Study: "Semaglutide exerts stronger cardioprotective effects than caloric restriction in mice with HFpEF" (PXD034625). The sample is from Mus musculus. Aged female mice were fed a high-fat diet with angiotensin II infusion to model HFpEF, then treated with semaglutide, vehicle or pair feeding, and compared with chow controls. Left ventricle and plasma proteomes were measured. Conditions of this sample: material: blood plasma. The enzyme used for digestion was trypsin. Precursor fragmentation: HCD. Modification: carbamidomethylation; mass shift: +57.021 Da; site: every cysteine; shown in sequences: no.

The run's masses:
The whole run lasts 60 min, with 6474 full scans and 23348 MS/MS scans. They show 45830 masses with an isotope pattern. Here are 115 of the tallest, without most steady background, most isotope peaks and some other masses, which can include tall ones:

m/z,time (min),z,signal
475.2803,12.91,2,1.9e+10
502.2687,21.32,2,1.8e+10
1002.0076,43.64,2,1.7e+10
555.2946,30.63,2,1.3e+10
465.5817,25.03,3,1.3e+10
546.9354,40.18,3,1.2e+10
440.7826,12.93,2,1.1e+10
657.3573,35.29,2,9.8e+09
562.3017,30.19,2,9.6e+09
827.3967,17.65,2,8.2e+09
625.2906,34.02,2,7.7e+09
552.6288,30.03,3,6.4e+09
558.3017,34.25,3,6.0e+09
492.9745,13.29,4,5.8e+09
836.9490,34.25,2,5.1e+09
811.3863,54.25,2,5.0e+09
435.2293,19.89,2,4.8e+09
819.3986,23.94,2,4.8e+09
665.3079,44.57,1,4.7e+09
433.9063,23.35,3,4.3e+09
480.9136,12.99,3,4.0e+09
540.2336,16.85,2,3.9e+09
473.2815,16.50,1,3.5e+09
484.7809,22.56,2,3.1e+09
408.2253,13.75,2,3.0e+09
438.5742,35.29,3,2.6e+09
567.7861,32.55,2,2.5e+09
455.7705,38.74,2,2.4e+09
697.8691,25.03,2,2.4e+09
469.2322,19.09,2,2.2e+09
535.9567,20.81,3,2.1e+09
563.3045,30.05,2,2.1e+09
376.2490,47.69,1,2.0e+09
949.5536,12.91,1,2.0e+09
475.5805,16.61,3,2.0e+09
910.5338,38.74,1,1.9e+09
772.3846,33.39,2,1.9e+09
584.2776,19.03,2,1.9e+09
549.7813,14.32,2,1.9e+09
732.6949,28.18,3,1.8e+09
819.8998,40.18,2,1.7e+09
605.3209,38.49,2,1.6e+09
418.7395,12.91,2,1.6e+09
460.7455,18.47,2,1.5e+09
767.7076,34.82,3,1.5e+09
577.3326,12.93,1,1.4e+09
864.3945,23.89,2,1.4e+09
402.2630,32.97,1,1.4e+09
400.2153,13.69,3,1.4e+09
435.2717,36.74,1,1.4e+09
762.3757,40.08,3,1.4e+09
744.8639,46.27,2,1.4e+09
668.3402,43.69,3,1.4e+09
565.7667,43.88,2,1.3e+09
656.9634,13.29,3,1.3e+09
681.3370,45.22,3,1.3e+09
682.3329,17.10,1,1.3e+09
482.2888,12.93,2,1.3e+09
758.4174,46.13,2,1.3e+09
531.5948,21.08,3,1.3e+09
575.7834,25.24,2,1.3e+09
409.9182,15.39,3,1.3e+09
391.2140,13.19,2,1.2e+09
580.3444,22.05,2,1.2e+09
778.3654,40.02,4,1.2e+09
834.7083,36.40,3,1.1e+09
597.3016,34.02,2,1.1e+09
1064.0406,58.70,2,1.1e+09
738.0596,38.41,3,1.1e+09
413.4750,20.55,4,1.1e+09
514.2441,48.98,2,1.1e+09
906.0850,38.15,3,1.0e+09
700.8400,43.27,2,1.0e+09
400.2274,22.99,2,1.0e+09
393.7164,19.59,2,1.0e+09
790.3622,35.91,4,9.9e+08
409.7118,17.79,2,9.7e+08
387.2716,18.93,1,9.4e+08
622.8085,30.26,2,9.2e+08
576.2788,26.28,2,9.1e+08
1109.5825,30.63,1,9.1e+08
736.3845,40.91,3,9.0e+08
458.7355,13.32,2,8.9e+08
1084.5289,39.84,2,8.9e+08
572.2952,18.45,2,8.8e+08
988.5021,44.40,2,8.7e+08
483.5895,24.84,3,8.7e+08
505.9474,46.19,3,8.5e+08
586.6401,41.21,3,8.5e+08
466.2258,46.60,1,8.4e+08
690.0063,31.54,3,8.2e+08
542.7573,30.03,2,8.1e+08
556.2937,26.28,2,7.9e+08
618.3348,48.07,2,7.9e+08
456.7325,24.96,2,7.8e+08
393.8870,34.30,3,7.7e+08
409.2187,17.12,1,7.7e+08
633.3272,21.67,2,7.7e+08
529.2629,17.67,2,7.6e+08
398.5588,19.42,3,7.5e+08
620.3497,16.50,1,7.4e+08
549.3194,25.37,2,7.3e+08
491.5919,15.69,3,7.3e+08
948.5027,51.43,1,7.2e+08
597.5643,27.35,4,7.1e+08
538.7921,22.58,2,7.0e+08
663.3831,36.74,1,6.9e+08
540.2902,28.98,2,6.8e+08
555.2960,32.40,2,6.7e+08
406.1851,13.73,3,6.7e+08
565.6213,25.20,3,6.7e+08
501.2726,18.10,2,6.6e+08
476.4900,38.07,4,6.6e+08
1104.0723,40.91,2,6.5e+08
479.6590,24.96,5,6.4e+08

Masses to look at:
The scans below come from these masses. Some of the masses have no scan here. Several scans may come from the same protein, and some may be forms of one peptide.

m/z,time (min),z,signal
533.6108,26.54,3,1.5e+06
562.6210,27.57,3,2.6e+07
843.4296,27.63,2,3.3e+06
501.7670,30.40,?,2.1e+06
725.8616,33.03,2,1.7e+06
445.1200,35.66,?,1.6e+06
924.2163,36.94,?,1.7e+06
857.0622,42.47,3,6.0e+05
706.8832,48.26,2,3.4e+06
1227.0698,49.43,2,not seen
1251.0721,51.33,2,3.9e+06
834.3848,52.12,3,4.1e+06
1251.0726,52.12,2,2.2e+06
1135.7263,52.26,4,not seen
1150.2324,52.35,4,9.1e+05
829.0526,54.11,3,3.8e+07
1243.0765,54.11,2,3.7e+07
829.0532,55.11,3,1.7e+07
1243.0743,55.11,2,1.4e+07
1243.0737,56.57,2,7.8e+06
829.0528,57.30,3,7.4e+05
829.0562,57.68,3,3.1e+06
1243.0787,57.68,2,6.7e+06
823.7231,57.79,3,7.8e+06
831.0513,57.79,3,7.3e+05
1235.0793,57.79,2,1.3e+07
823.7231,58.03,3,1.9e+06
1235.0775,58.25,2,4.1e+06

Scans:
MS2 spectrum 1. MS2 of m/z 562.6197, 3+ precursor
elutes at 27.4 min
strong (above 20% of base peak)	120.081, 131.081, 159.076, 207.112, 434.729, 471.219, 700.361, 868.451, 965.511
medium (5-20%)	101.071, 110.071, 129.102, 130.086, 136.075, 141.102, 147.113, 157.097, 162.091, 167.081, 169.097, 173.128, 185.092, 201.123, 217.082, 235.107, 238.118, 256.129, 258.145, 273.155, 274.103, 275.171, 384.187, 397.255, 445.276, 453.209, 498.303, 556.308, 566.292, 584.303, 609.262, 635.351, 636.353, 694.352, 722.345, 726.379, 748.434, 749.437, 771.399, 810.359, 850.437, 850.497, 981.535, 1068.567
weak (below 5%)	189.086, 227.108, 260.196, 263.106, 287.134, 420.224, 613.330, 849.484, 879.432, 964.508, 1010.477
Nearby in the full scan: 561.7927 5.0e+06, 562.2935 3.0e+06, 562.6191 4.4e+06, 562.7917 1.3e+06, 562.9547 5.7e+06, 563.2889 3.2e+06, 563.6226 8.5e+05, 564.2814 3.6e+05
Assigned peaks: immonium Q = 101.071; immonium H = 110.071; immonium F = 120.081; y1-H2O+ = 129.102; y1-NH3+ = 130.086; int(SA-CO) = 131.081; int(PA-CO) = 141.102; y1+ = 147.113; int(PS-CO) = 157.097; int(SA) = 159.076; int(PS-H2O) = 167.081; int(PA) = 169.097; int(SL-CO) = 173.128; int(PS) = 185.092; int(DT-CO) = 189.086; int(SL) = 201.123; a2+ = 207.112; int(DT) = 217.082; b2+ = 235.107; int(PSA-H2O) = 238.118; int(PSA) = 256.129; y2+ = 260.196; int(ASD) = 274.103; int(SAQ) = 287.134; int(PSAQ) = 384.187; y3+ = 397.255; y8++ = 434.729; int(PSAQS) = 471.219; y4+ = 498.303; int(PSAQSL) = 584.303; int(PASDTH) = 609.262; y5+ = 613.330; y6+ = 700.361; y14++ = 726.379; y7+ = 771.399; y8-H2O+ = 850.437; y8+ = 868.451; y9-NH3+ = 964.508; y9+ = 981.535; y10+ = 1068.567
Call: SFPSAQSLPASDTHLK (confident, 99%)
Protein: Pregnancy zone protein (Pzp, Q61838)

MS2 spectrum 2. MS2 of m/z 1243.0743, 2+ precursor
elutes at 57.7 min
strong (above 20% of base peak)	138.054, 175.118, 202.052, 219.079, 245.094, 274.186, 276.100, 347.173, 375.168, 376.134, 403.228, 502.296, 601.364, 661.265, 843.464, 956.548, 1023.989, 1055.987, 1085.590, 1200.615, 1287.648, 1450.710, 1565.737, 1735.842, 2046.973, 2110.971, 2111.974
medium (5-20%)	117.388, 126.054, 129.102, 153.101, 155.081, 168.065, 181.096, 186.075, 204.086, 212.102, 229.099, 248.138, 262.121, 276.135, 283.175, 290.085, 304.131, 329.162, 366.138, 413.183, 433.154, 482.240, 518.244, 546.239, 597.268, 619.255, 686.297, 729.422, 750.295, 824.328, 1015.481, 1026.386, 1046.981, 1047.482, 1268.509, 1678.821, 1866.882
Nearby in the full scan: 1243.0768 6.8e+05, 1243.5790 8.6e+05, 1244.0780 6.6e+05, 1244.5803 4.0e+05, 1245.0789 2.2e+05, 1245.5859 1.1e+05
Assigned peaks: b2-CH4SO+ = 155.081; y1+ = 175.118; b3-CH4SO+ = 212.102; b2+ = 219.079; int(PM[Oxidation]) = 245.094; y2+ = 274.186; b3+ = 276.100; int(M[Oxidation]GV) = 304.131; a4+ = 347.173; b4+ = 375.168; int(PM[Oxidation]M) = 376.134; y3+ = 403.228; int(PM[Oxidation]MG) = 433.154; y4+ = 502.296; int(PM[Oxidation]MGL) = 546.239; y5+ = 601.364; b6+ = 619.255; int(PM[Oxidation]MGLD) = 661.265; b7-CH4SO+ = 686.297; y6+ = 729.422; b7+ = 750.295; y7+ = 843.464; y8+ = 956.548; y18-CH4SO++ = 1023.989; y18-H2O++ = 1046.981; y18-NH3++ = 1047.482; y18++ = 1055.987; y9+ = 1085.590; y10+ = 1200.615; y11+ = 1287.648; y12+ = 1450.710; y13+ = 1565.737; y14+ = 1678.821; y15+ = 1735.842; y16+ = 1866.882; y18-CH4SO+ = 2046.973; y18+ = 2110.971; y18+ M+1 = 2111.974
Call: AM[Oxidation]GVPM[Oxidation]MGLDYSDEINQVVEVR (confident, 98%)
Protein: Pregnancy zone protein (Pzp, Q61838)

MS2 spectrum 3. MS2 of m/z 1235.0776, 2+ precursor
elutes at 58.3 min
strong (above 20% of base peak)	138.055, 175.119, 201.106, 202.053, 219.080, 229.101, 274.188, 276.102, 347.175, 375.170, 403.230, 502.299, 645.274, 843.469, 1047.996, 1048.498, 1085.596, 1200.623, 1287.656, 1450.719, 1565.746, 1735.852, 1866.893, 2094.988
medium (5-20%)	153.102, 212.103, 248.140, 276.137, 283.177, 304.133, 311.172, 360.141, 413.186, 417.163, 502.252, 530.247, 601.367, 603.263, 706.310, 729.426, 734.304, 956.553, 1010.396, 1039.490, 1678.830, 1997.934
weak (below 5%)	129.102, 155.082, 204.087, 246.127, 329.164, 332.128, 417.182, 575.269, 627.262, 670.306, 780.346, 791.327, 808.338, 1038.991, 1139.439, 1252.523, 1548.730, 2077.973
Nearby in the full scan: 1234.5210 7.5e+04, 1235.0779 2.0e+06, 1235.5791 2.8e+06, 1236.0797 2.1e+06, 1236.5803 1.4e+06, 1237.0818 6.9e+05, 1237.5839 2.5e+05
Relative to scan 2, the neutral mass is about 15.99 Da lighter. The peaks in common include that scan's y9+, y10+, y11+, y12+, y13+, y14+, y15+ and y16+. Moved by the same mass, divided by the ion's charge: that scan's b6+ to 603.263, b7+ to 734.304, y18+ to 2094.988, y18++ to 1047.996.
Assigned peaks: b2-CH4SO+ = 155.082; y1+ = 175.119; int(PM-CO) = 201.106; b3-CH4SO+ = 212.103; b2+ = 219.080; int(PM) = 229.101; y2+ = 274.188; b3+ = 276.102; int(M[Oxidation]GV) = 304.133; b4-CH4SO+ = 311.172; a4+ = 347.175; int(PMM) = 360.141; b4+ = 375.170; y3+ = 403.230; int(PMMG) = 417.163; int(MGLD) = 417.182; y4+ = 502.299; int(PMMGL) = 530.247; a6+ = 575.269; y5+ = 601.367; b6+ = 603.263; int(PMMGLD) = 645.274; b7-CH4SO+ = 670.306; a7+ = 706.310; y6+ = 729.426; b7+ = 734.304; b8+ = 791.327; y7+ = 843.469; y8+ = 956.553; y18-H2O++ = 1038.991; y18-NH3++ = 1039.490; y18++ = 1047.996; y18++ M+1 = 1048.498; y9+ = 1085.596; y10+ = 1200.623; y11+ = 1287.656; y12+ = 1450.719; y13-NH3+ = 1548.730; y13+ = 1565.746; y14+ = 1678.830; y15+ = 1735.852; y16+ = 1866.893; y17+ = 1997.934; y18-NH3+ = 2077.973; y18+ = 2094.988
Call: AM[Oxidation]GVPMMGLDYSDEINQVVEVR (confident, 99%)
Protein: Pregnancy zone protein (Pzp, Q61838)

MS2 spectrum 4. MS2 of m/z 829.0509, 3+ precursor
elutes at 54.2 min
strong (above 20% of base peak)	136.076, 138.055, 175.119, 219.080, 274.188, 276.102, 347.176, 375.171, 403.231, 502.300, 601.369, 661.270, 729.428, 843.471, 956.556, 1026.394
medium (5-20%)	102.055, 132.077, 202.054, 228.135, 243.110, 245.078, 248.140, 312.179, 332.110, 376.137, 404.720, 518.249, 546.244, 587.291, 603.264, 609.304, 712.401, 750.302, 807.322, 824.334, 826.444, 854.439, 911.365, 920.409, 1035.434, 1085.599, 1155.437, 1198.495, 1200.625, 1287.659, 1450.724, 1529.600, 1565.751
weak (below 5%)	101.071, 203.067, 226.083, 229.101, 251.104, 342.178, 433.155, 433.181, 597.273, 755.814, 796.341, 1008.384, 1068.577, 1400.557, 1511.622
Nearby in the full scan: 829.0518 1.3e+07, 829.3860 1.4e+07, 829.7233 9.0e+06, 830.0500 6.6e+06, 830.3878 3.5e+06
The same neutral mass as scan 2, at another charge, but 3 min earlier. A modification may sit on another residue here, which would move the fragments between the two sites. Shared peaks include that scan's y6+, y7+, y8+, y9+, y10+, y11+, y12+ and y13+.
Assigned peaks: immonium Q = 101.071; immonium E = 102.055; immonium Y = 136.076; y1+ = 175.119; int(SD) = 203.067; b2+ = 219.080; int(IN) = 228.135; int(PM) = 229.101; int(NQ) = 243.110; int(DE) = 245.078; int(YS) = 251.104; y2+ = 274.188; b3+ = 276.102; int(SDE) = 332.110; int(NQV) = 342.178; a4+ = 347.176; b4+ = 375.171; int(PMM[Oxidation]) = 376.137; y3+ = 403.231; y4+ = 502.300; int(PMM[Oxidation]GL) = 546.244; y5+ = 601.369; b6+ = 603.264; int(PMM[Oxidation]GLD) = 661.270; y6-NH3+ = 712.401; y6+ = 729.428; b7+ = 750.302; b8+ = 807.322; y7-NH3+ = 826.444; y7+ = 843.471; b9+ = 920.409; y8+ = 956.556; b10+ = 1035.434; y9-NH3+ = 1068.577; y9+ = 1085.599; b11+ = 1198.495; y10+ = 1200.625; y11+ = 1287.659; b13+ = 1400.557; y12+ = 1450.724; b14+ = 1529.600; y13+ = 1565.751
Call: AM[Oxidation]GVPMM[Oxidation]GLDYSDEINQVVEVR (probable, 90%); AM[Oxidation]GVPM[Oxidation]MGLDYSDEINQVVEVR (unlikely, 10%)
The fragments leave the site open.
Protein: Pregnancy zone protein (Pzp, Q61838)

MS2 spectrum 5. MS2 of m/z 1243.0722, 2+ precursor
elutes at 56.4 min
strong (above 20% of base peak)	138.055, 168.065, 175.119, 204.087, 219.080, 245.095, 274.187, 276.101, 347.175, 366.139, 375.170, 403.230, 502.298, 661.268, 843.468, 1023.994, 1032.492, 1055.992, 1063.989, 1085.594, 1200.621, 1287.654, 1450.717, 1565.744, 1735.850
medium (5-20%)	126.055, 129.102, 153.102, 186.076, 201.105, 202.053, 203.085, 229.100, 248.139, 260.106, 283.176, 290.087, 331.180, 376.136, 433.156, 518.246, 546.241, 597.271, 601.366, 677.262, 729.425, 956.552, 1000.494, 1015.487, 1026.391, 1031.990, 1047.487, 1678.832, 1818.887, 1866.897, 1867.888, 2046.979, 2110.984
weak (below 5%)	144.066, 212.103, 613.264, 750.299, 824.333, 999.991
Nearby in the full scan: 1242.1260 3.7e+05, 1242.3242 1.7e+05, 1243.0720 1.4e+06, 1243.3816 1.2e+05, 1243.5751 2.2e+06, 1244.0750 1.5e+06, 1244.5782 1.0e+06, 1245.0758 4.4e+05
Same neutral mass as scan 4, at another charge, but 2 min later. A modification may sit on another residue here, which would move the fragments between the two sites. The peaks in common include that scan's y6+, y7+, y8+, y9+, y10+, y11+, y12+ and y13+.
Assigned peaks: y1+ = 175.119; b3-CH4SO+ = 212.103; b2+ = 219.080; int(PM[Oxidation]) = 245.095; y2+ = 274.187; b3+ = 276.101; a4+ = 347.175; b4+ = 375.170; int(PM[Oxidation]M) = 376.136; y3+ = 403.230; int(PM[Oxidation]MG) = 433.156; y4+ = 502.298; int(PM[Oxidation]MGL) = 546.241; y5+ = 601.366; int(PM[Oxidation]MGLD) = 661.268; y6+ = 729.425; b7+ = 750.299; y7+ = 843.468; y8+ = 956.552; y18-CH4SO++ = 1023.994; y18-NH3++ = 1047.487; y18++ = 1055.992; y9+ = 1085.594; y10+ = 1200.621; y11+ = 1287.654; y12+ = 1450.717; y13+ = 1565.744; y14+ = 1678.832; y15+ = 1735.850; y16+ = 1866.897; y16+ M+1 = 1867.888; y18-CH4SO+ = 2046.979; y18+ = 2110.984
Call: AM[Oxidation]GVPM[Oxidation]MGLDYSDEINQVVEVR (likely, 80%); AM[Oxidation]GVPMM[Oxidation]GLDYSDEINQVVEVR (unlikely, 20%)
The fragments leave the site open.
Protein: Pregnancy zone protein (Pzp, Q61838)

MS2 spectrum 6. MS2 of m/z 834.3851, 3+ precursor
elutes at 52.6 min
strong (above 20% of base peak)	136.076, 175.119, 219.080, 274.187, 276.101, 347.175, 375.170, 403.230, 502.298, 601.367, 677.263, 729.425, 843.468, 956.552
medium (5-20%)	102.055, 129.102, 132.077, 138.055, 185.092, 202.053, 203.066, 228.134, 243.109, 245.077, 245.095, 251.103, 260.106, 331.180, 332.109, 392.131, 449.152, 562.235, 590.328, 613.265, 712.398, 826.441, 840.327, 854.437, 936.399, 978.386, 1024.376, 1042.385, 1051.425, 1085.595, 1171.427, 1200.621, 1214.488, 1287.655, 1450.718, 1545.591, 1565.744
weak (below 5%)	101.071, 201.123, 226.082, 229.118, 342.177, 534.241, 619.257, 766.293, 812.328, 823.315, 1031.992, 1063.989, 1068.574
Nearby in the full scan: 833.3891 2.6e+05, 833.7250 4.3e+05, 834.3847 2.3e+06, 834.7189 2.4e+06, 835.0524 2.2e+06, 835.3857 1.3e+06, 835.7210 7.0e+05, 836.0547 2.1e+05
Relative to scan 2, this peptide measures about 16.00 Da heavier. Recurring here: that scan's y6+, y7+, y8+, y9+, y10+, y11+, y12+ and y13+. Moved by the same mass, divided by the ion's charge: scan 2's b7+ to 766.293, y18++ to 1063.989.
Assigned peaks: immonium Q = 101.071; immonium E = 102.055; immonium Y = 136.076; y1+ = 175.119; int(LD-CO) = 201.123; int(SD) = 203.066; b2+ = 219.080; int(IN) = 228.134; int(LD) = 229.118; int(NQ) = 243.109; int(DE) = 245.077; int(YS) = 251.103; y2+ = 274.187; b3+ = 276.101; int(SDE) = 332.109; int(NQV) = 342.177; a4+ = 347.175; b4+ = 375.170; int(PM[Dioxidation]M) = 392.131; y3+ = 403.230; int(PM[Dioxidation]MG) = 449.152; y4+ = 502.298; int(PM[Dioxidation]MGL) = 562.235; y5+ = 601.367; int(PM[Dioxidation]MGLD) = 677.263; y6-NH3+ = 712.398; y6+ = 729.425; b7+ = 766.293; b8+ = 823.315; y7-NH3+ = 826.441; y7+ = 843.468; b9+ = 936.399; y8+ = 956.552; b10+ = 1051.425; y18++ = 1063.989; y9-NH3+ = 1068.574; y9+ = 1085.595; y10+ = 1200.621; b11+ = 1214.488; y11+ = 1287.655; y12+ = 1450.718; b14+ = 1545.591; y13+ = 1565.744
Call: AM[Oxidation]GVPM[Dioxidation]MGLDYSDEINQVVEVR (probable, 90%)
Protein: Pregnancy zone protein (Pzp, Q61838)

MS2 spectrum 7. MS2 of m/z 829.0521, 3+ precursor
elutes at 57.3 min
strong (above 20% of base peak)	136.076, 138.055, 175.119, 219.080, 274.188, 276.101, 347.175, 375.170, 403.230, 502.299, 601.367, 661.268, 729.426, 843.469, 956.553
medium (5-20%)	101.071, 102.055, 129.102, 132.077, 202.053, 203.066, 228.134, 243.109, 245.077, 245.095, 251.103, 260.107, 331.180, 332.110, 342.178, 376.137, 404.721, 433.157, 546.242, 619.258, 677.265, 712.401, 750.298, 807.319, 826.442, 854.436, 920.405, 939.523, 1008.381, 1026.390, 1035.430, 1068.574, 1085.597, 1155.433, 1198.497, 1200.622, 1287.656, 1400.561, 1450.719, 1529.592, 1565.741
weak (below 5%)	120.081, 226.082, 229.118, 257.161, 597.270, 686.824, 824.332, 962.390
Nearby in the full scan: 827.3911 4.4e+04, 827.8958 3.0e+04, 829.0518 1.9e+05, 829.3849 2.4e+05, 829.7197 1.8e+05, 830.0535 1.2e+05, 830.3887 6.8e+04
Same neutral mass as scan 2, in a different charge state and at about the same time. The peaks in common include scan 2's y6+, y7+, y8+, y9+, y10+, y11+, y12+ and y13+.
Assigned peaks: immonium Q = 101.071; immonium E = 102.055; immonium Y = 136.076; y1+ = 175.119; int(SD) = 203.066; b2+ = 219.080; int(IN) = 228.134; int(LD) = 229.118; int(NQ) = 243.109; int(DE) = 245.077; int(PM[Oxidation]) = 245.095; int(YS) = 251.103; y2-NH3+ = 257.161; y2+ = 274.188; b3+ = 276.101; int(SDE) = 332.110; int(NQV) = 342.178; a4+ = 347.175; b4+ = 375.170; int(PM[Oxidation]M) = 376.137; y3+ = 403.230; int(PM[Oxidation]MG) = 433.157; y4+ = 502.299; int(PM[Oxidation]MGL) = 546.242; y5+ = 601.367; b6+ = 619.258; int(PM[Oxidation]MGLD) = 661.268; y6-NH3+ = 712.401; y6+ = 729.426; b7+ = 750.298; b8+ = 807.319; y7-NH3+ = 826.442; y7+ = 843.469; b9+ = 920.405; y8-NH3+ = 939.523; y8+ = 956.553; b10+ = 1035.430; y9-NH3+ = 1068.574; y9+ = 1085.597; b11+ = 1198.497; y10+ = 1200.622; y11+ = 1287.656; b13+ = 1400.561; y12+ = 1450.719; b14+ = 1529.592; y13+ = 1565.741
Call: AM[Oxidation]GVPM[Oxidation]MGLDYSDEINQVVEVR (probable, 85%); AM[Oxidation]GVPMM[Oxidation]GLDYSDEINQVVEVR (unlikely, 10%)
The fragments leave the site open.
Protein: Pregnancy zone protein (Pzp, Q61838)

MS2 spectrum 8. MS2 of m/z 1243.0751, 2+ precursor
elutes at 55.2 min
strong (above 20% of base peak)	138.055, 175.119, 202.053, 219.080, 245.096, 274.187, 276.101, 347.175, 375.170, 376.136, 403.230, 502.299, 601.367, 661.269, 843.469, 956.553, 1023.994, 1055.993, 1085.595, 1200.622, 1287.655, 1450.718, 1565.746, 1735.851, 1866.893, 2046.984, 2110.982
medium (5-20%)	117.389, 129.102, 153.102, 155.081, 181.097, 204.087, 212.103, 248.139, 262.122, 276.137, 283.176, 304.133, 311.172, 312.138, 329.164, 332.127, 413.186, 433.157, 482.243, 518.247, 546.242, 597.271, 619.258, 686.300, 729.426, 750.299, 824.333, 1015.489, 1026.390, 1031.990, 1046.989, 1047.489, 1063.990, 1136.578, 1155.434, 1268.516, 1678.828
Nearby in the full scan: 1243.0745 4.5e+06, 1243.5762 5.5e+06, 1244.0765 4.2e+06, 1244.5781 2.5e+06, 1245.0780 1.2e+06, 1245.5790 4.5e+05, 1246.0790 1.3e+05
The same neutral mass as scan 7, in a different charge state, but 2 min earlier. Shared peaks include scan 7's y6+, y7+, y8+, y9+, y10+, y11+, y12+ and y13+.
Assigned peaks: b2-CH4SO+ = 155.081; y1+ = 175.119; b3-CH4SO+ = 212.103; b2+ = 219.080; int(PM[Oxidation]) = 245.096; y2+ = 274.187; b3+ = 276.101; int(M[Oxidation]GV) = 304.133; b4-CH4SO+ = 311.172; a4+ = 347.175; b4+ = 375.170; int(PM[Oxidation]M) = 376.136; y3+ = 403.230; int(PM[Oxidation]MG) = 433.157; y4+ = 502.299; int(PM[Oxidation]MGL) = 546.242; y5+ = 601.367; b6+ = 619.258; int(PM[Oxidation]MGLD) = 661.269; b7-CH4SO+ = 686.300; y6+ = 729.426; b7+ = 750.299; y7+ = 843.469; y8+ = 956.553; y18-CH4SO++ = 1023.994; y18-H2O++ = 1046.989; y18-NH3++ = 1047.489; y18++ = 1055.993; y9+ = 1085.595; y10+ = 1200.622; y11+ = 1287.655; y12+ = 1450.718; y13+ = 1565.746; y14+ = 1678.828; y15+ = 1735.851; y16+ = 1866.893; y18-CH4SO+ = 2046.984; y18+ = 2110.982
Call: AM[Oxidation]GVPM[Oxidation]MGLDYSDEINQVVEVR (confident, 98%)
Protein: Pregnancy zone protein (Pzp, Q61838)

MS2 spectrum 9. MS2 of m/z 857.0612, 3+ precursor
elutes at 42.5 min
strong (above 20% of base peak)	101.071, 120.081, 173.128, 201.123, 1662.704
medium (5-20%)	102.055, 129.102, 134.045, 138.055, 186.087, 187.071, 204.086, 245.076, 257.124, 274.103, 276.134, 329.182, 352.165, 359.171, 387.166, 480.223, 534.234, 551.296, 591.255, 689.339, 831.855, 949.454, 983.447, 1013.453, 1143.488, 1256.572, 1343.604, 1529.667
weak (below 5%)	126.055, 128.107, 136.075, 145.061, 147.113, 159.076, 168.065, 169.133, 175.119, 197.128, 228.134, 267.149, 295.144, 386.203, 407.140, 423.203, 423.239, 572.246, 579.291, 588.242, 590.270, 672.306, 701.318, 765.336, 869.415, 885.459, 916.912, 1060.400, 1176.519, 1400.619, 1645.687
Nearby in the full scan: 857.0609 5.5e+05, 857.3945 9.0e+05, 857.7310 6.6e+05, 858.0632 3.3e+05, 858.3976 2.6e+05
Assigned peaks: immonium Q = 101.071; immonium E = 102.055; immonium F = 120.081; y1+ = 134.045; immonium Y = 136.075; int(SG) = 145.061; int(GE-CO) = 159.076; int(VP-CO) = 169.133; a2+ = 173.128; int(QG) = 186.087; int(GE) = 187.071; int(VP) = 197.128; b2+ = 201.123; int(VQ) = 228.134; y2-H2O+ = 245.076; int(QGA) = 257.124; int(FF-CO) = 267.149; int(SGE) = 274.103; int(GAF) = 276.134; int(FF) = 295.144; b3+ = 329.182; int(FFG) = 352.165; b4+ = 386.203; y4+ = 407.140; int(GAFF) = 423.203; y14++ = 831.855; y9+ = 1060.400; y21-NH3++ = 1176.519; y14-NH3+ = 1645.687; y14+ = 1662.704
Call: TVQGAFFGVPVYKDHENCISGED (probable, 90%)
Protein: Pregnancy zone protein (Pzp, Q61838)

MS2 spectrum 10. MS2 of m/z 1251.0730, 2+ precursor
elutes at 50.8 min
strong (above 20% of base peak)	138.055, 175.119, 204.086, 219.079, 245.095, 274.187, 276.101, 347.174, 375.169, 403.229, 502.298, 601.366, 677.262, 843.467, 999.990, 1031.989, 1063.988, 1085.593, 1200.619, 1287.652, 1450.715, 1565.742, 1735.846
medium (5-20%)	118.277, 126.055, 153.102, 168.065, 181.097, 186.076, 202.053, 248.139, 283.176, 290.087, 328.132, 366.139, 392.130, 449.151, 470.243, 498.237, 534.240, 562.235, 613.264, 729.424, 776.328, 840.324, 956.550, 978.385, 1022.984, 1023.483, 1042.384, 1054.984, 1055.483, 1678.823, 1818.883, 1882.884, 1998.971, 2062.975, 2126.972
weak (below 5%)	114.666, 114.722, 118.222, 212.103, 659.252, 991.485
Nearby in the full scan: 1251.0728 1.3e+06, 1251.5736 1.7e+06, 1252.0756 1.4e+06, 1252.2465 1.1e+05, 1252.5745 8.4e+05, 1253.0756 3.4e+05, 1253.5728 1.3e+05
Assigned peaks: y1+ = 175.119; b3-CH4SO+ = 212.103; b2+ = 219.079; y2+ = 274.187; b3+ = 276.101; a4+ = 347.174; b4+ = 375.169; int(PMM[Dioxidation]) = 392.130; y3+ = 403.229; int(PMM[Dioxidation]G) = 449.151; y4+ = 502.298; int(PMM[Dioxidation]GL) = 562.235; y5+ = 601.366; int(PMM[Dioxidation]GLD) = 677.262; y6+ = 729.424; y7+ = 843.467; y8+ = 956.550; y18-H2O++ = 1054.984; y18-NH3++ = 1055.483; y18++ = 1063.988; y9+ = 1085.593; y10+ = 1200.619; y11+ = 1287.652; y12+ = 1450.715; y13+ = 1565.742; y14+ = 1678.823; y15+ = 1735.846; y18+ = 2126.972
Call: AM[Oxidation]GVPMM[Dioxidation]GLDYSDEINQVVEVR (possible, 50%); AM[Oxidation]GVPM[Dioxidation]MGLDYSDEINQVVEVR (possible, 40%)
The fragments leave the site open.
Protein: Pregnancy zone protein (Pzp, Q61838)

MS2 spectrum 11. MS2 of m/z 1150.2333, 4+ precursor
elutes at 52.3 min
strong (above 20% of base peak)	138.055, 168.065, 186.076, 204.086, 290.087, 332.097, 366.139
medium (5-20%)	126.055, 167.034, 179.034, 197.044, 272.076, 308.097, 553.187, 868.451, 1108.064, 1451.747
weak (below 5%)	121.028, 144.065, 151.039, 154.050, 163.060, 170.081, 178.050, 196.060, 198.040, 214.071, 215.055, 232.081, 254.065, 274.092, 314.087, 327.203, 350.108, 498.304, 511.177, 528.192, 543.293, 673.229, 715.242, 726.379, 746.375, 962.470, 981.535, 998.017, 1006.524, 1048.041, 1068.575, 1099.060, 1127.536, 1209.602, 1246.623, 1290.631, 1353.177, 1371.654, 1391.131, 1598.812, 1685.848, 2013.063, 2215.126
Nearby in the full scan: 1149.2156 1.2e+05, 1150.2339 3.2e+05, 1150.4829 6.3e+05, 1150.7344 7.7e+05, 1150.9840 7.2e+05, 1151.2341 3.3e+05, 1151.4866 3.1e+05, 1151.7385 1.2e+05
Assigned peaks: HexNAc fragment oxonium = 138.055; HexNAc fragment oxonium = 144.065; HexNAc-2H2O oxonium = 168.065; HexNAc-H2O oxonium = 186.076; HexNAc oxonium = 204.086; NeuGc-H2O oxonium = 290.087; NeuGc oxonium = 308.097; b3+ = 327.203; HexHexNAc oxonium = 366.139; y4+ = 498.304; Hex2HexNAc oxonium = 528.192; b5-H2O+ = 543.293; y14++ = 726.379; y8+ = 868.451; y9+ = 981.535; Y0++ = 1006.524; y10+ = 1068.575; Y1++ = 1108.064; Y2++ = 1209.602; Y3++ = 1290.631; Y4++ = 1371.654; y14+ = 1451.747; y15+ = 1598.812; y16+ = 1685.848; Y1+ = 2215.126
Call: VNLSFPSAQSLPASDTHLK carrying about 2586 Da of N-glycan of unsettled composition (probable, 90%)
Protein: Pregnancy zone protein (Pzp, Q61838)

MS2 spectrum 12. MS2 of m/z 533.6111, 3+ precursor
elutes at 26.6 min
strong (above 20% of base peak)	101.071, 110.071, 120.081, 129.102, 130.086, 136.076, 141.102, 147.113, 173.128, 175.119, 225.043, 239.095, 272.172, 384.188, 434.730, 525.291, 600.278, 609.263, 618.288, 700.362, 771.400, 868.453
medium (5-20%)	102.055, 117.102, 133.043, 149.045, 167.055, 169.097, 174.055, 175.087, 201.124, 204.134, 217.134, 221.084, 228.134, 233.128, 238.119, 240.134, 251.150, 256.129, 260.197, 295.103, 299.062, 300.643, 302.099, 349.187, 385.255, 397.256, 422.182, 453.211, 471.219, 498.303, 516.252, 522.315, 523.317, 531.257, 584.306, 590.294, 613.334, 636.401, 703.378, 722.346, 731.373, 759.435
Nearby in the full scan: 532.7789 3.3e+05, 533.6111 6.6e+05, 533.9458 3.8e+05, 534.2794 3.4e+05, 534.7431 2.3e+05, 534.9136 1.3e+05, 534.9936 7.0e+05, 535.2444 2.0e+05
Relative to scan 1, the neutral mass is about 87.03 Da lighter. The peaks in common include that scan's y2+, y3+, y4+, y5+, y6+, y7+, y8+ and y8++.
Assigned peaks: immonium Q = 101.071; immonium H = 110.071; immonium F = 120.081; y1-H2O+ = 129.102; y1-NH3+ = 130.086; int(PA-CO) = 141.102; y1+ = 147.113; int(PA) = 169.097; int(SL-CO) = 173.128; int(SL) = 201.124; a2+ = 217.134; int(PSA-H2O) = 238.119; int(HL) = 251.150; int(PSA) = 256.129; y2+ = 260.197; int(PSAQ) = 384.188; y3+ = 397.256; y8++ = 434.730; int(PSAQS) = 471.219; y4+ = 498.303; b5+ = 531.257; int(PSAQSL) = 584.306; a6+ = 590.294; b6-H2O+ = 600.278; int(PASDTH) = 609.263; y5+ = 613.334; b6+ = 618.288; y6+ = 700.362; a7+ = 703.378; b7+ = 731.373; y7+ = 771.400; y8+ = 868.453
Call: FPSAQSLPASDTHLK (confident, 99%)
Protein: Pregnancy zone protein (Pzp, Q61838)

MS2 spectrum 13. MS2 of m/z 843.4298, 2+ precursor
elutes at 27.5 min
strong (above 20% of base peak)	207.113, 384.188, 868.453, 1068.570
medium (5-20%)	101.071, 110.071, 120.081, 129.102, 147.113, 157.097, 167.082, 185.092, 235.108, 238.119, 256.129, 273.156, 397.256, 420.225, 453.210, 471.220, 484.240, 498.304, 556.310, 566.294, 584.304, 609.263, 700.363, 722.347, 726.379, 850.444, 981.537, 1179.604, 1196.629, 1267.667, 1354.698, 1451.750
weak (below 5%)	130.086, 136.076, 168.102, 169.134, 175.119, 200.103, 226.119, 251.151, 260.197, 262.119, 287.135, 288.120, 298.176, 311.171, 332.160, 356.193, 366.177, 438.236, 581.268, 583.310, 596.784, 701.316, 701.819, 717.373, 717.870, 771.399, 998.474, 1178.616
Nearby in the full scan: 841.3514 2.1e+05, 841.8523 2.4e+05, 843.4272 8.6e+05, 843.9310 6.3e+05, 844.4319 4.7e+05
Same neutral mass as scan 1, at another charge and at about the same time. The peaks in common include that scan's y3+, y4+, y6+, y7+, y8+, y9+, y10+ and y14++.
Assigned peaks: immonium Q = 101.071; immonium H = 110.071; immonium F = 120.081; y1-H2O+ = 129.102; y1-NH3+ = 130.086; y1+ = 147.113; int(PS-CO) = 157.097; int(PS-H2O) = 167.082; int(PS) = 185.092; int(AQ) = 200.103; a2+ = 207.113; b2+ = 235.108; int(PSA-H2O) = 238.119; int(HL) = 251.151; int(PSA) = 256.129; y2+ = 260.197; int(SAQ) = 287.135; int(SLP) = 298.176; b3+ = 332.160; int(PSAQ) = 384.188; y3+ = 397.256; int(PSAQS) = 471.220; y4+ = 498.304; int(PSAQSL) = 584.304; int(PASDTH) = 609.263; y6+ = 700.363; y14-H2O++ = 717.373; y14-NH3++ = 717.870; y14++ = 726.379; y7+ = 771.399; y8-H2O+ = 850.444; y8+ = 868.453; y9+ = 981.537; y10+ = 1068.570; y11-H2O+ = 1178.616; y11-NH3+ = 1179.604; y11+ = 1196.629; y12+ = 1267.667; y13+ = 1354.698; y14+ = 1451.750
Call: SFPSAQSLPASDTHLK (confident, 99%)
Protein: Pregnancy zone protein (Pzp, Q61838)

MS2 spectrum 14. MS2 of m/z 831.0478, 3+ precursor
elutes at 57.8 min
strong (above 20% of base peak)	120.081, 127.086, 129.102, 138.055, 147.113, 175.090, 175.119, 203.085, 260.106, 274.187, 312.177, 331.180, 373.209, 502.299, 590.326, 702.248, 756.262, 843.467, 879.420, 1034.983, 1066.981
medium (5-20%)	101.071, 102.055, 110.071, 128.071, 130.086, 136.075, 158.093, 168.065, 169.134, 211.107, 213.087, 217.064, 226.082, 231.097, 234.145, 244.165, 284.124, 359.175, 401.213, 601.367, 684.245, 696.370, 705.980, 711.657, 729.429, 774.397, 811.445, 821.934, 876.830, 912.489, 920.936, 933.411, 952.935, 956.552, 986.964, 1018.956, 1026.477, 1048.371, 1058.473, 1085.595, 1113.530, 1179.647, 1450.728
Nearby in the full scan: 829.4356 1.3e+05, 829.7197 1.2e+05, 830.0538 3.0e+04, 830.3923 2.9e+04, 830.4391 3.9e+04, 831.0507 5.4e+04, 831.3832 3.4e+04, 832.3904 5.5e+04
Relative to scan 8, the neutral mass is about 5.99 Da heavier. Shared peaks include scan 8's y2+, y4+, y5+, y6+, y7+, y8+, y9+ and y12+.
Assigned peaks: immonium Q = 101.071; immonium E = 102.055; immonium Y = 136.075; y1-NH3+ = 158.093; a2+ = 175.090; y1+ = 175.119; b2+ = 203.085; b3+ = 260.106; y2+ = 274.187; a4+ = 331.180; b4+ = 359.175; y4+ = 502.299; y5+ = 601.367; y6+ = 729.429; y7+ = 843.467; y15++ = 879.420; y16-CH4SO++ = 920.936; y16++ = 952.935; y8+ = 956.552; y18-CH4SO++ = 1034.983; y18-NH3++ = 1058.473; y18++ = 1066.981; y9+ = 1085.595; y12+ = 1450.728
Call: AMGVPMM[Oxidation]GLDYSDEINQVVEVR with a sodium ion in place of a proton (+21.982 Da) (unlocalised) (likely, 80%); AMGVPM[Oxidation]MGLDYSDEINQVVEVR with a sodium ion in place of a proton (+21.982 Da); the site is not settled (unlikely, 10%)
The fragments leave the site open.
Protein: Pregnancy zone protein (Pzp, Q61838)

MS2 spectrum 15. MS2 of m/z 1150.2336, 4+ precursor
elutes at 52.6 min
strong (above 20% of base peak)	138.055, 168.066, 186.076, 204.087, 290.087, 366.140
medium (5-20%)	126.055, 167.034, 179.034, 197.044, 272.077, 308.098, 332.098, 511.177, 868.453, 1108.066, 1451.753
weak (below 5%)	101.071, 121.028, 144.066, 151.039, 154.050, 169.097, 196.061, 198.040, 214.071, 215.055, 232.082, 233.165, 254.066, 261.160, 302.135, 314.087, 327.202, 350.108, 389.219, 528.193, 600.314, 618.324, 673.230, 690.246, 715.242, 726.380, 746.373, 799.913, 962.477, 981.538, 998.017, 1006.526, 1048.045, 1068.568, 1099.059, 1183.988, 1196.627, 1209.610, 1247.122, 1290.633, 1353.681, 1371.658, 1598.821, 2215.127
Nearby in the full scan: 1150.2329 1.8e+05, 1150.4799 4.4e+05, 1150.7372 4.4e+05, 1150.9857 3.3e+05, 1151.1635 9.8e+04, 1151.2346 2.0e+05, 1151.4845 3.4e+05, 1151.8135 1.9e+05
Assigned peaks: immonium Q = 101.071; HexNAc fragment oxonium = 138.055; HexNAc fragment oxonium = 144.066; HexNAc-2H2O oxonium = 168.066; int(PA) = 169.097; HexNAc-H2O oxonium = 186.076; HexNAc oxonium = 204.087; NeuGc-H2O oxonium = 290.087; NeuGc oxonium = 308.098; b3+ = 327.202; HexHexNAc oxonium = 366.140; Hex2HexNAc oxonium = 528.193; y17+++ = 600.314; y14++ = 726.380; y15++ = 799.913; y8+ = 868.453; y9+ = 981.538; Y0++ = 1006.526; y10+ = 1068.568; Y1++ = 1108.066; y11+ = 1196.627; Y2++ = 1209.610; Y3++ = 1290.633; Y4++ = 1371.658; y14+ = 1451.753; y15+ = 1598.821; Y1+ = 2215.127
Call: VNLSFPSAQSLPASDTHLK, glycosylated (about 2586 Da of glycan, composition uncertain) (probable, 90%)
Protein: Pregnancy zone protein (Pzp, Q61838)

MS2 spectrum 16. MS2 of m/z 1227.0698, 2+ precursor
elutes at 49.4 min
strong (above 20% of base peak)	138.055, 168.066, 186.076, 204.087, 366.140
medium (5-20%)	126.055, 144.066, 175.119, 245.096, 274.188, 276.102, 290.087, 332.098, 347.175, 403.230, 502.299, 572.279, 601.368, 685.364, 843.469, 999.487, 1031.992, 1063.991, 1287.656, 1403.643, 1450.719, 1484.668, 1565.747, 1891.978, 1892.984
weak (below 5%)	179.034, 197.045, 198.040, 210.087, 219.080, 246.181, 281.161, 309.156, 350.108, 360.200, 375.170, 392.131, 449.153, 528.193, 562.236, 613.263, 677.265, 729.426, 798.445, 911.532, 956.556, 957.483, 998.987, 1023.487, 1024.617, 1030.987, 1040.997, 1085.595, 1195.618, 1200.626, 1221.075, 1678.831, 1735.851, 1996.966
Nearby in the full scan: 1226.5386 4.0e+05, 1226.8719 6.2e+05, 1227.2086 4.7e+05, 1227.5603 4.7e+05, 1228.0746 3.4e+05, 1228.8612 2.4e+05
Compared with scan 3, the neutral mass is about 16.02 Da lighter. Shared peaks include that scan's y8+, y9+, y10+, y11+, y12+, y13+, y14+ and y15+.
Assigned peaks: y1+ = 175.119; y2+ = 274.188; y3+ = 403.230; y4+ = 502.299; y5+ = 601.368; y6+ = 729.426; y7+ = 843.469; y8+ = 956.556; y9+ = 1085.595; y10+ = 1200.626; y11+ = 1287.656; y12+ = 1450.719; y13+ = 1565.747; y14+ = 1678.831; y15+ = 1735.851
Call: AMGVPMMGLDYSDEINQVVEVR (probable, 90%)
Protein: Pregnancy zone protein (Pzp, Q61838)

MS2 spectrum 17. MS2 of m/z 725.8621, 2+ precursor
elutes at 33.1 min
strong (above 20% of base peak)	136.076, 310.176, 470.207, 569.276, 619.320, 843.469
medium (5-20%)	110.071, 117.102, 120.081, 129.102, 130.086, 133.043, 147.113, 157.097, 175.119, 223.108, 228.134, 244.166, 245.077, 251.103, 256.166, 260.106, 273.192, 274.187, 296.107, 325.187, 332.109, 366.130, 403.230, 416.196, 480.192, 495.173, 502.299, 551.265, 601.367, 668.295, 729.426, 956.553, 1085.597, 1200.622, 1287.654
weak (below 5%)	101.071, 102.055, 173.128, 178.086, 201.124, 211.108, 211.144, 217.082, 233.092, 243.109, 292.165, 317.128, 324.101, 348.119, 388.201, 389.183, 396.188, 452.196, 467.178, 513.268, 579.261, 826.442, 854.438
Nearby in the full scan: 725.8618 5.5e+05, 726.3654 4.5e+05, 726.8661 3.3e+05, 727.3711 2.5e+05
Relative to scan 16, the neutral mass is about 1002.42 Da lighter. Recurring here: that scan's y4+, y5+, y6+, y7+, y8+, y9+, y10+ and y11+.
Assigned peaks: immonium Q = 101.071; immonium E = 102.055; immonium Y = 136.076; y1+ = 175.119; a2+ = 223.108; b2-H2O+ = 233.092; b2+ = 251.103; y2+ = 274.187; int(SDE) = 332.109; b3-H2O+ = 348.119; b3+ = 366.130; y3+ = 403.230; a4+ = 467.178; b4+ = 495.173; y4+ = 502.299; y5+ = 601.367; y6+ = 729.426; y7-NH3+ = 826.442; y7+ = 843.469; y8+ = 956.553; y9+ = 1085.597; y10+ = 1200.622; y11+ = 1287.654
Call: YSDEINQVVEVR (confident, 99%)
Protein: Pregnancy zone protein (Pzp, Q61838)

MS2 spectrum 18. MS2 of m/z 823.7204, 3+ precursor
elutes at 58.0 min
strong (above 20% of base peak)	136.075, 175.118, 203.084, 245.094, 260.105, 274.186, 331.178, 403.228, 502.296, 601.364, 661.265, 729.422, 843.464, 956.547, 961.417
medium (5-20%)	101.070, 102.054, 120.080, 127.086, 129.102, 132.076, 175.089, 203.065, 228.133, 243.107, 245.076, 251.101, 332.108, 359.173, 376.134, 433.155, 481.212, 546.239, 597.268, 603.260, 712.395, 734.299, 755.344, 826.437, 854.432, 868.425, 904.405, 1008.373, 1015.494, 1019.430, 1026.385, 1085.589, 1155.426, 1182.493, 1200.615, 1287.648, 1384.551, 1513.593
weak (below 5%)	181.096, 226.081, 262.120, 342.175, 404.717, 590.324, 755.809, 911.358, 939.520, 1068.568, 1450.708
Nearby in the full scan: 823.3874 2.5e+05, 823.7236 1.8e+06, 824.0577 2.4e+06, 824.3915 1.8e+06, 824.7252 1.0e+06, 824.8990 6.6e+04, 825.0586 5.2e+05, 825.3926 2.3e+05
Same neutral mass as scan 3, at another charge and at about the same time. A modification may sit on another residue here, which would move the fragments between the two sites. Shared peaks include scan 3's y5+, y6+, y7+, y8+, y9+, y10+, y11+ and y12+.
Assigned peaks: immonium Q = 101.070; immonium E = 102.054; immonium Y = 136.075; a2+ = 175.089; y1+ = 175.118; int(SD) = 203.065; b2+ = 203.084; int(IN) = 228.133; int(NQ) = 243.107; int(DE) = 245.076; int(PM[Oxidation]) = 245.094; int(YS) = 251.101; b3+ = 260.105; y2+ = 274.186; a4+ = 331.178; int(SDE) = 332.108; int(NQV) = 342.175; b4+ = 359.173; int(PM[Oxidation]M) = 376.134; y3+ = 403.228; int(PM[Oxidation]MG) = 433.155; y4+ = 502.296; int(PM[Oxidation]MGL) = 546.239; y5+ = 601.364; b6+ = 603.260; int(PM[Oxidation]MGLD) = 661.265; y6-NH3+ = 712.395; y6+ = 729.422; b7+ = 734.299; y7-NH3+ = 826.437; y7+ = 843.464; y15++ = 868.425; b9+ = 904.405; y8-NH3+ = 939.520; y8+ = 956.547; b10+ = 1019.430; y9-NH3+ = 1068.568; y9+ = 1085.589; b11+ = 1182.493; y10+ = 1200.615; y11+ = 1287.648; b13+ = 1384.551; y12+ = 1450.708; b14+ = 1513.593
Call: AMGVPM[Oxidation]MGLDYSDEINQVVEVR (probable, 90%); AMGVPMM[Oxidation]GLDYSDEINQVVEVR (unlikely, 10%)
The fragments leave the site open.
Protein: Pregnancy zone protein (Pzp, Q61838)

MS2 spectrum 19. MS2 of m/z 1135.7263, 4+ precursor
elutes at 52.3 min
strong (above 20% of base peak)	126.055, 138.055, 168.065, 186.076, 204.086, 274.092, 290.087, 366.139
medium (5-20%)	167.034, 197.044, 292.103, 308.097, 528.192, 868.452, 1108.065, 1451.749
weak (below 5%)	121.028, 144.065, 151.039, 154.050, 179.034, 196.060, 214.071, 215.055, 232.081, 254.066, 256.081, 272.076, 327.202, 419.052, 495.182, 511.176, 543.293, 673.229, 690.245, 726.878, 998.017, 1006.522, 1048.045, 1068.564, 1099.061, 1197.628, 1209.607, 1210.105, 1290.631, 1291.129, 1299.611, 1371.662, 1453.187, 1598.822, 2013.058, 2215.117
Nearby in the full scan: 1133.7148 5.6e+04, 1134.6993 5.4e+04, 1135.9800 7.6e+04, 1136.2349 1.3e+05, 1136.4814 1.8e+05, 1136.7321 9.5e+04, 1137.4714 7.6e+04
Assigned peaks: HexNAc fragment oxonium = 138.055; HexNAc fragment oxonium = 144.065; HexNAc-2H2O oxonium = 168.065; HexNAc-H2O oxonium = 186.076; HexNAc oxonium = 204.086; NeuAc-H2O oxonium = 274.092; NeuGc-H2O oxonium = 290.087; NeuAc oxonium = 292.103; NeuGc oxonium = 308.097; b3+ = 327.202; HexHexNAc oxonium = 366.139; Hex2HexNAc oxonium = 528.192; b5-H2O+ = 543.293; y8+ = 868.452; Y0++ = 1006.522; y10+ = 1068.564; Y1++ = 1108.065; Y2++ = 1209.607; Y2++ M+1 = 1210.105; Y3++ = 1290.631; Y3++ M+1 = 1291.129; Y4++ = 1371.662; y14+ = 1451.749; y15+ = 1598.822; Y1+ = 2215.117
Call: VN[Glycan:HexNAc4Hex5NeuAc1NeuGc2]LSFPSAQSLPASDTHLK (probable, 90%)
Protein: Pregnancy zone protein (Pzp, Q61838)

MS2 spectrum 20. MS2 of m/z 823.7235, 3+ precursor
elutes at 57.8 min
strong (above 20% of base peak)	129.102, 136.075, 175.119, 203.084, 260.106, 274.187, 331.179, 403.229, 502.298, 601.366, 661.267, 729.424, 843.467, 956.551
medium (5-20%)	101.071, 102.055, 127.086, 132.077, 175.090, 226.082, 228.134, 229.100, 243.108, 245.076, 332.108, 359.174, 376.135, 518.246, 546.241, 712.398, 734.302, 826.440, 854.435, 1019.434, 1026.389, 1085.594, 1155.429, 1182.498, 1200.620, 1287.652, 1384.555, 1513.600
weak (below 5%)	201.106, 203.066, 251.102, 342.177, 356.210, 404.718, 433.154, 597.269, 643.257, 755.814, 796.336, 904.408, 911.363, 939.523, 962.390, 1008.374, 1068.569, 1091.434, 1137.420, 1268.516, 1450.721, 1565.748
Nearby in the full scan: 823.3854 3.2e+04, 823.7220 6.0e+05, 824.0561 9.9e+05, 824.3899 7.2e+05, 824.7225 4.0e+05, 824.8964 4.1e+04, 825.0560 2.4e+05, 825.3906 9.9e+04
The same neutral mass as scan 3, in a different charge state. A modification may sit on another residue here, which would move the fragments between the two sites. Recurring here: that scan's y6+, y7+, y8+, y9+, y10+, y11+, y12+ and y13+.
Assigned peaks: immonium Q = 101.071; immonium E = 102.055; immonium Y = 136.075; a2+ = 175.090; y1+ = 175.119; int(PM-CO) = 201.106; int(SD) = 203.066; b2+ = 203.084; int(IN) = 228.134; int(PM) = 229.100; int(NQ) = 243.108; int(DE) = 245.076; int(YS) = 251.102; b3+ = 260.106; y2+ = 274.187; a4+ = 331.179; int(SDE) = 332.108; int(NQV) = 342.177; y6-H2O++ = 356.210; b4+ = 359.174; int(PMM[Oxidation]) = 376.135; y3+ = 403.229; int(PMM[Oxidation]G) = 433.154; y4+ = 502.298; int(PMM[Oxidation]GL) = 546.241; y5+ = 601.366; int(PMM[Oxidation]GLD) = 661.267; y6-NH3+ = 712.398; y6+ = 729.424; b7+ = 734.302; y7-NH3+ = 826.440; y7+ = 843.467; b9+ = 904.408; y8-NH3+ = 939.523; y8+ = 956.551; b10+ = 1019.434; y9-NH3+ = 1068.569; y9+ = 1085.594; b11+ = 1182.498; y10+ = 1200.620; y11+ = 1287.652; b13+ = 1384.555; y12+ = 1450.721; b14+ = 1513.600; y13+ = 1565.748
Call: AMGVPMM[Oxidation]GLDYSDEINQVVEVR (possible, 50%); AMGVPM[Oxidation]MGLDYSDEINQVVEVR (possible, 45%)
The fragments leave the site open.
Protein: Pregnancy zone protein (Pzp, Q61838)

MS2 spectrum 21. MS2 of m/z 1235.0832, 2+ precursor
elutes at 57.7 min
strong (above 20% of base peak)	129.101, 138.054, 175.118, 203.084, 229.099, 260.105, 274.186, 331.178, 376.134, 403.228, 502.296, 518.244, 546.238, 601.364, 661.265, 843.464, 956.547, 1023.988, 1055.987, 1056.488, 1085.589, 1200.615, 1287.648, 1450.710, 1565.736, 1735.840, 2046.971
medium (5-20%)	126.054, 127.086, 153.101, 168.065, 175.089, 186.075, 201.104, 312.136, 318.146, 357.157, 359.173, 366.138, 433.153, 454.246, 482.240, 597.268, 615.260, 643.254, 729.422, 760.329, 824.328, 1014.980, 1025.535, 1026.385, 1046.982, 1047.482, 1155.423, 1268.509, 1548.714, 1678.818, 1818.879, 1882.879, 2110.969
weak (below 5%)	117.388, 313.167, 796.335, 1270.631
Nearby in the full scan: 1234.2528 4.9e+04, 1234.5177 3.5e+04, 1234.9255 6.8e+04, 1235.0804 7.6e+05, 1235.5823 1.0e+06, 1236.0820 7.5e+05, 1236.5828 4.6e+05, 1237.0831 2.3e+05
The same precursor as scan 3. A modification may sit on another residue here, which would move the fragments between the two sites. Shared peaks include scan 3's y8+, y9+, y10+, y11+, y12+, y13+, y14+ and y15+.
Assigned peaks: a2+ = 175.089; y1+ = 175.118; int(PM-CO) = 201.104; b2+ = 203.084; int(PM) = 229.099; b3+ = 260.105; y2+ = 274.186; int(M[Oxidation]GL) = 318.146; a4+ = 331.178; b4+ = 359.173; int(PMM[Oxidation]) = 376.134; y3+ = 403.228; int(PMM[Oxidation]G) = 433.153; y4+ = 502.296; int(PMM[Oxidation]GL) = 546.238; y5+ = 601.364; int(PMM[Oxidation]GLD) = 661.265; y6+ = 729.422; y7+ = 843.464; y8+ = 956.547; y18-CH4SO++ = 1023.988; y18-H2O++ = 1046.982; y18-NH3++ = 1047.482; y18++ = 1055.987; y18++ M+1 = 1056.488; y9+ = 1085.589; y10+ = 1200.615; y11-NH3+ = 1270.631; y11+ = 1287.648; y12+ = 1450.710; y13-NH3+ = 1548.714; y13+ = 1565.736; y14+ = 1678.818; y15+ = 1735.840; y16-CH4SO+ = 1818.879; y16+ = 1882.879; y18-CH4SO+ = 2046.971; y18+ = 2110.969
Call: AMGVPMM[Oxidation]GLDYSDEINQVVEVR (likely, 70%); AMGVPM[Oxidation]MGLDYSDEINQVVEVR (unlikely, 20%)
The fragments leave the site open.
Protein: Pregnancy zone protein (Pzp, Q61838)

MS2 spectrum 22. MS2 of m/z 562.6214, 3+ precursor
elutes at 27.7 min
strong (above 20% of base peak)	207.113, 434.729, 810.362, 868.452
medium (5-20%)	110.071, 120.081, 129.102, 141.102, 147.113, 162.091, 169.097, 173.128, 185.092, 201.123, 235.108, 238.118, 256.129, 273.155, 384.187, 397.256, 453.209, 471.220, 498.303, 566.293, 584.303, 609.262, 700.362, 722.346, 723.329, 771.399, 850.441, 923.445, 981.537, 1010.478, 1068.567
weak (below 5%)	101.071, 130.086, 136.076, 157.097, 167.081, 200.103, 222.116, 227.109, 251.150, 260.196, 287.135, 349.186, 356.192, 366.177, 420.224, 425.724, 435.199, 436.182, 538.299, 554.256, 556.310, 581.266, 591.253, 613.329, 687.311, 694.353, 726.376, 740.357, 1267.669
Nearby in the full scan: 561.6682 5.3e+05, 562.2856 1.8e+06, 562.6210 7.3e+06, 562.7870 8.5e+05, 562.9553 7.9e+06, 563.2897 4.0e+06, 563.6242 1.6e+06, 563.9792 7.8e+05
The same neutral mass as scan 13, in a different charge state and at about the same time. Recurring here: that scan's y4+, y6+, y7+, y8+, y9+, y10+, y12+ and y14++.
Assigned peaks: immonium Q = 101.071; immonium H = 110.071; immonium F = 120.081; y1-H2O+ = 129.102; y1-NH3+ = 130.086; int(PA-CO) = 141.102; y1+ = 147.113; int(PS-CO) = 157.097; int(PS-H2O) = 167.081; int(PA) = 169.097; int(SL-CO) = 173.128; int(PS) = 185.092; int(AQ) = 200.103; int(SL) = 201.123; a2+ = 207.113; b2+ = 235.108; int(PSA-H2O) = 238.118; int(HL) = 251.150; int(PSA) = 256.129; y2+ = 260.196; int(SAQ) = 287.135; int(PSAQ) = 384.187; y3+ = 397.256; y8-H2O++ = 425.724; y8++ = 434.729; int(PSAQS) = 471.220; y4+ = 498.303; int(PSAQSL) = 584.303; int(PASDTH) = 609.262; y5+ = 613.329; b7-H2O+ = 687.311; y6+ = 700.362; y14++ = 726.376; y7+ = 771.399; y8-H2O+ = 850.441; y8+ = 868.452; y9+ = 981.537; y10+ = 1068.567; y12+ = 1267.669
Call: SFPSAQSLPASDTHLK (confident, 99%)
Protein: Pregnancy zone protein (Pzp, Q61838)

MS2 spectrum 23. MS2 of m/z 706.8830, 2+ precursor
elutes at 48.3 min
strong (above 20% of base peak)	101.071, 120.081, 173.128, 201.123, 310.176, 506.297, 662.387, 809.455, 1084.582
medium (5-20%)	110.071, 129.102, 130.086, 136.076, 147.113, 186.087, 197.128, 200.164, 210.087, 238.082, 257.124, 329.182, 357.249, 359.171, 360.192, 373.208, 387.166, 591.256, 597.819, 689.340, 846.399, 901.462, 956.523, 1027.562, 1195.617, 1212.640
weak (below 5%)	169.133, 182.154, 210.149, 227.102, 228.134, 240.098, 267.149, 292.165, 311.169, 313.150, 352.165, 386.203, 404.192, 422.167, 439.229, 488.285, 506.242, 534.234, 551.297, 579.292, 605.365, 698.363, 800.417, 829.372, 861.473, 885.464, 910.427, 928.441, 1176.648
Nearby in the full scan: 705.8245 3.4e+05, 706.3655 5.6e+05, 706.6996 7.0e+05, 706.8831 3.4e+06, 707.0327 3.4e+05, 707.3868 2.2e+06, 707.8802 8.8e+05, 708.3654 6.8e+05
Relative to scan 9, the neutral mass is about 1156.41 Da lighter. Recurring here: scan 9's b2+, b3+ and b4+. Moved by the same mass: scan 9's y14+ to 506.297 (y4+ here).
Assigned peaks: immonium Q = 101.071; immonium F = 120.081; y1-H2O+ = 129.102; y1-NH3+ = 130.086; immonium Y = 136.076; y1+ = 147.113; int(VP-CO) = 169.133; a2+ = 173.128; int(QG) = 186.087; int(VP) = 197.128; b2+ = 201.123; int(VQ) = 228.134; int(QGA) = 257.124; y2-H2O+ = 292.165; y2+ = 310.176; b3-H2O+ = 311.169; b3+ = 329.182; int(FFG) = 352.165; int(PVY) = 360.192; b4+ = 386.203; int(QGAF) = 404.192; b5-H2O+ = 439.229; y4-H2O+ = 488.285; y4+ = 506.297; y5+ = 605.365; y6+ = 662.387; precursor-NH3++ = 698.363; y7+ = 809.455; y8+ = 956.523; y9+ = 1027.562; y10+ = 1084.582; y11-NH3+ = 1195.617; y11+ = 1212.640
Call: TVQGAFFGVPVYK (confident, 99%)
Protein: Pregnancy zone protein (Pzp, Q61838)

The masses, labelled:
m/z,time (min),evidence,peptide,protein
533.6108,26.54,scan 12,FPSAQSLPASDTHLK,Pzp
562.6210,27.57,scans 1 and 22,SFPSAQSLPASDTHLK,Pzp
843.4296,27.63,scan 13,SFPSAQSLPASDTHLK,Pzp
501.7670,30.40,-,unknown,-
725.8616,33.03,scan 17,YSDEINQVVEVR,Pzp
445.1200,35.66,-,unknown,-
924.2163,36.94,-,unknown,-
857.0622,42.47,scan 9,TVQGAFFGVPVYKDHENCISGED,Pzp
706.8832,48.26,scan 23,TVQGAFFGVPVYK,Pzp
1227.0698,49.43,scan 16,AMGVPMMGLDYSDEINQVVEVR,Pzp
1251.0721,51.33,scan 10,AM[Oxidation]GVPMM[Dioxidation]GLDYSDEINQVVEVR (site uncertain),Pzp
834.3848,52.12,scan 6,AM[Oxidation]GVPM[Dioxidation]MGLDYSDEINQVVEVR,Pzp
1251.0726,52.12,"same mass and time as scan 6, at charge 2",AM[Oxidation]GVPM[Dioxidation]MGLDYSDEINQVVEVR,Pzp
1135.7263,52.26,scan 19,VN[Glycan:HexNAc4Hex5NeuAc1NeuGc2]LSFPSAQSLPASDTHLK,Pzp
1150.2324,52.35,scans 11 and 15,"VNLSFPSAQSLPASDTHLK with an N-glycan of about 2586 Da, composition not settled",Pzp
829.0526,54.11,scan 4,AM[Oxidation]GVPMM[Oxidation]GLDYSDEINQVVEVR (site uncertain),Pzp
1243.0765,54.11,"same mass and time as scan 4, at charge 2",AM[Oxidation]GVPMM[Oxidation]GLDYSDEINQVVEVR (site uncertain),Pzp
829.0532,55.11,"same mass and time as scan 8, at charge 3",AM[Oxidation]GVPM[Oxidation]MGLDYSDEINQVVEVR,Pzp
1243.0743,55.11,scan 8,AM[Oxidation]GVPM[Oxidation]MGLDYSDEINQVVEVR,Pzp
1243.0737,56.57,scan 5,AM[Oxidation]GVPM[Oxidation]MGLDYSDEINQVVEVR (site uncertain),Pzp
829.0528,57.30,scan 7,AM[Oxidation]GVPM[Oxidation]MGLDYSDEINQVVEVR (site uncertain),Pzp
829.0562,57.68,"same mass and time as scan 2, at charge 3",AM[Oxidation]GVPM[Oxidation]MGLDYSDEINQVVEVR,Pzp
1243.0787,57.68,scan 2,AM[Oxidation]GVPM[Oxidation]MGLDYSDEINQVVEVR,Pzp
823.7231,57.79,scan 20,AMGVPMM[Oxidation]GLDYSDEINQVVEVR (site uncertain),Pzp
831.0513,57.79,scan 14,AMGVPMM[Oxidation]GLDYSDEINQVVEVR + a sodium ion in place of a proton (+21.982 Da) (site open) (site uncertain),Pzp
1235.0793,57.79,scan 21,AMGVPMM[Oxidation]GLDYSDEINQVVEVR (site uncertain),Pzp
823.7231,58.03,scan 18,AMGVPM[Oxidation]MGLDYSDEINQVVEVR (site uncertain),Pzp
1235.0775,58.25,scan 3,AM[Oxidation]GVPMMGLDYSDEINQVVEVR,Pzp

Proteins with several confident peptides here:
- Scans 1, 2, 3, 4, 5, 6, 7, 8, 9, 10, 11, 12, 13, 14, 15, 16, 17, 18, 19, 20, 21, 22 and 23: 7 peptides of Pregnancy zone protein (Pzp, Q61838). These scans cover residues 567-585, 625-647 and 719-740 of its 1495 residues.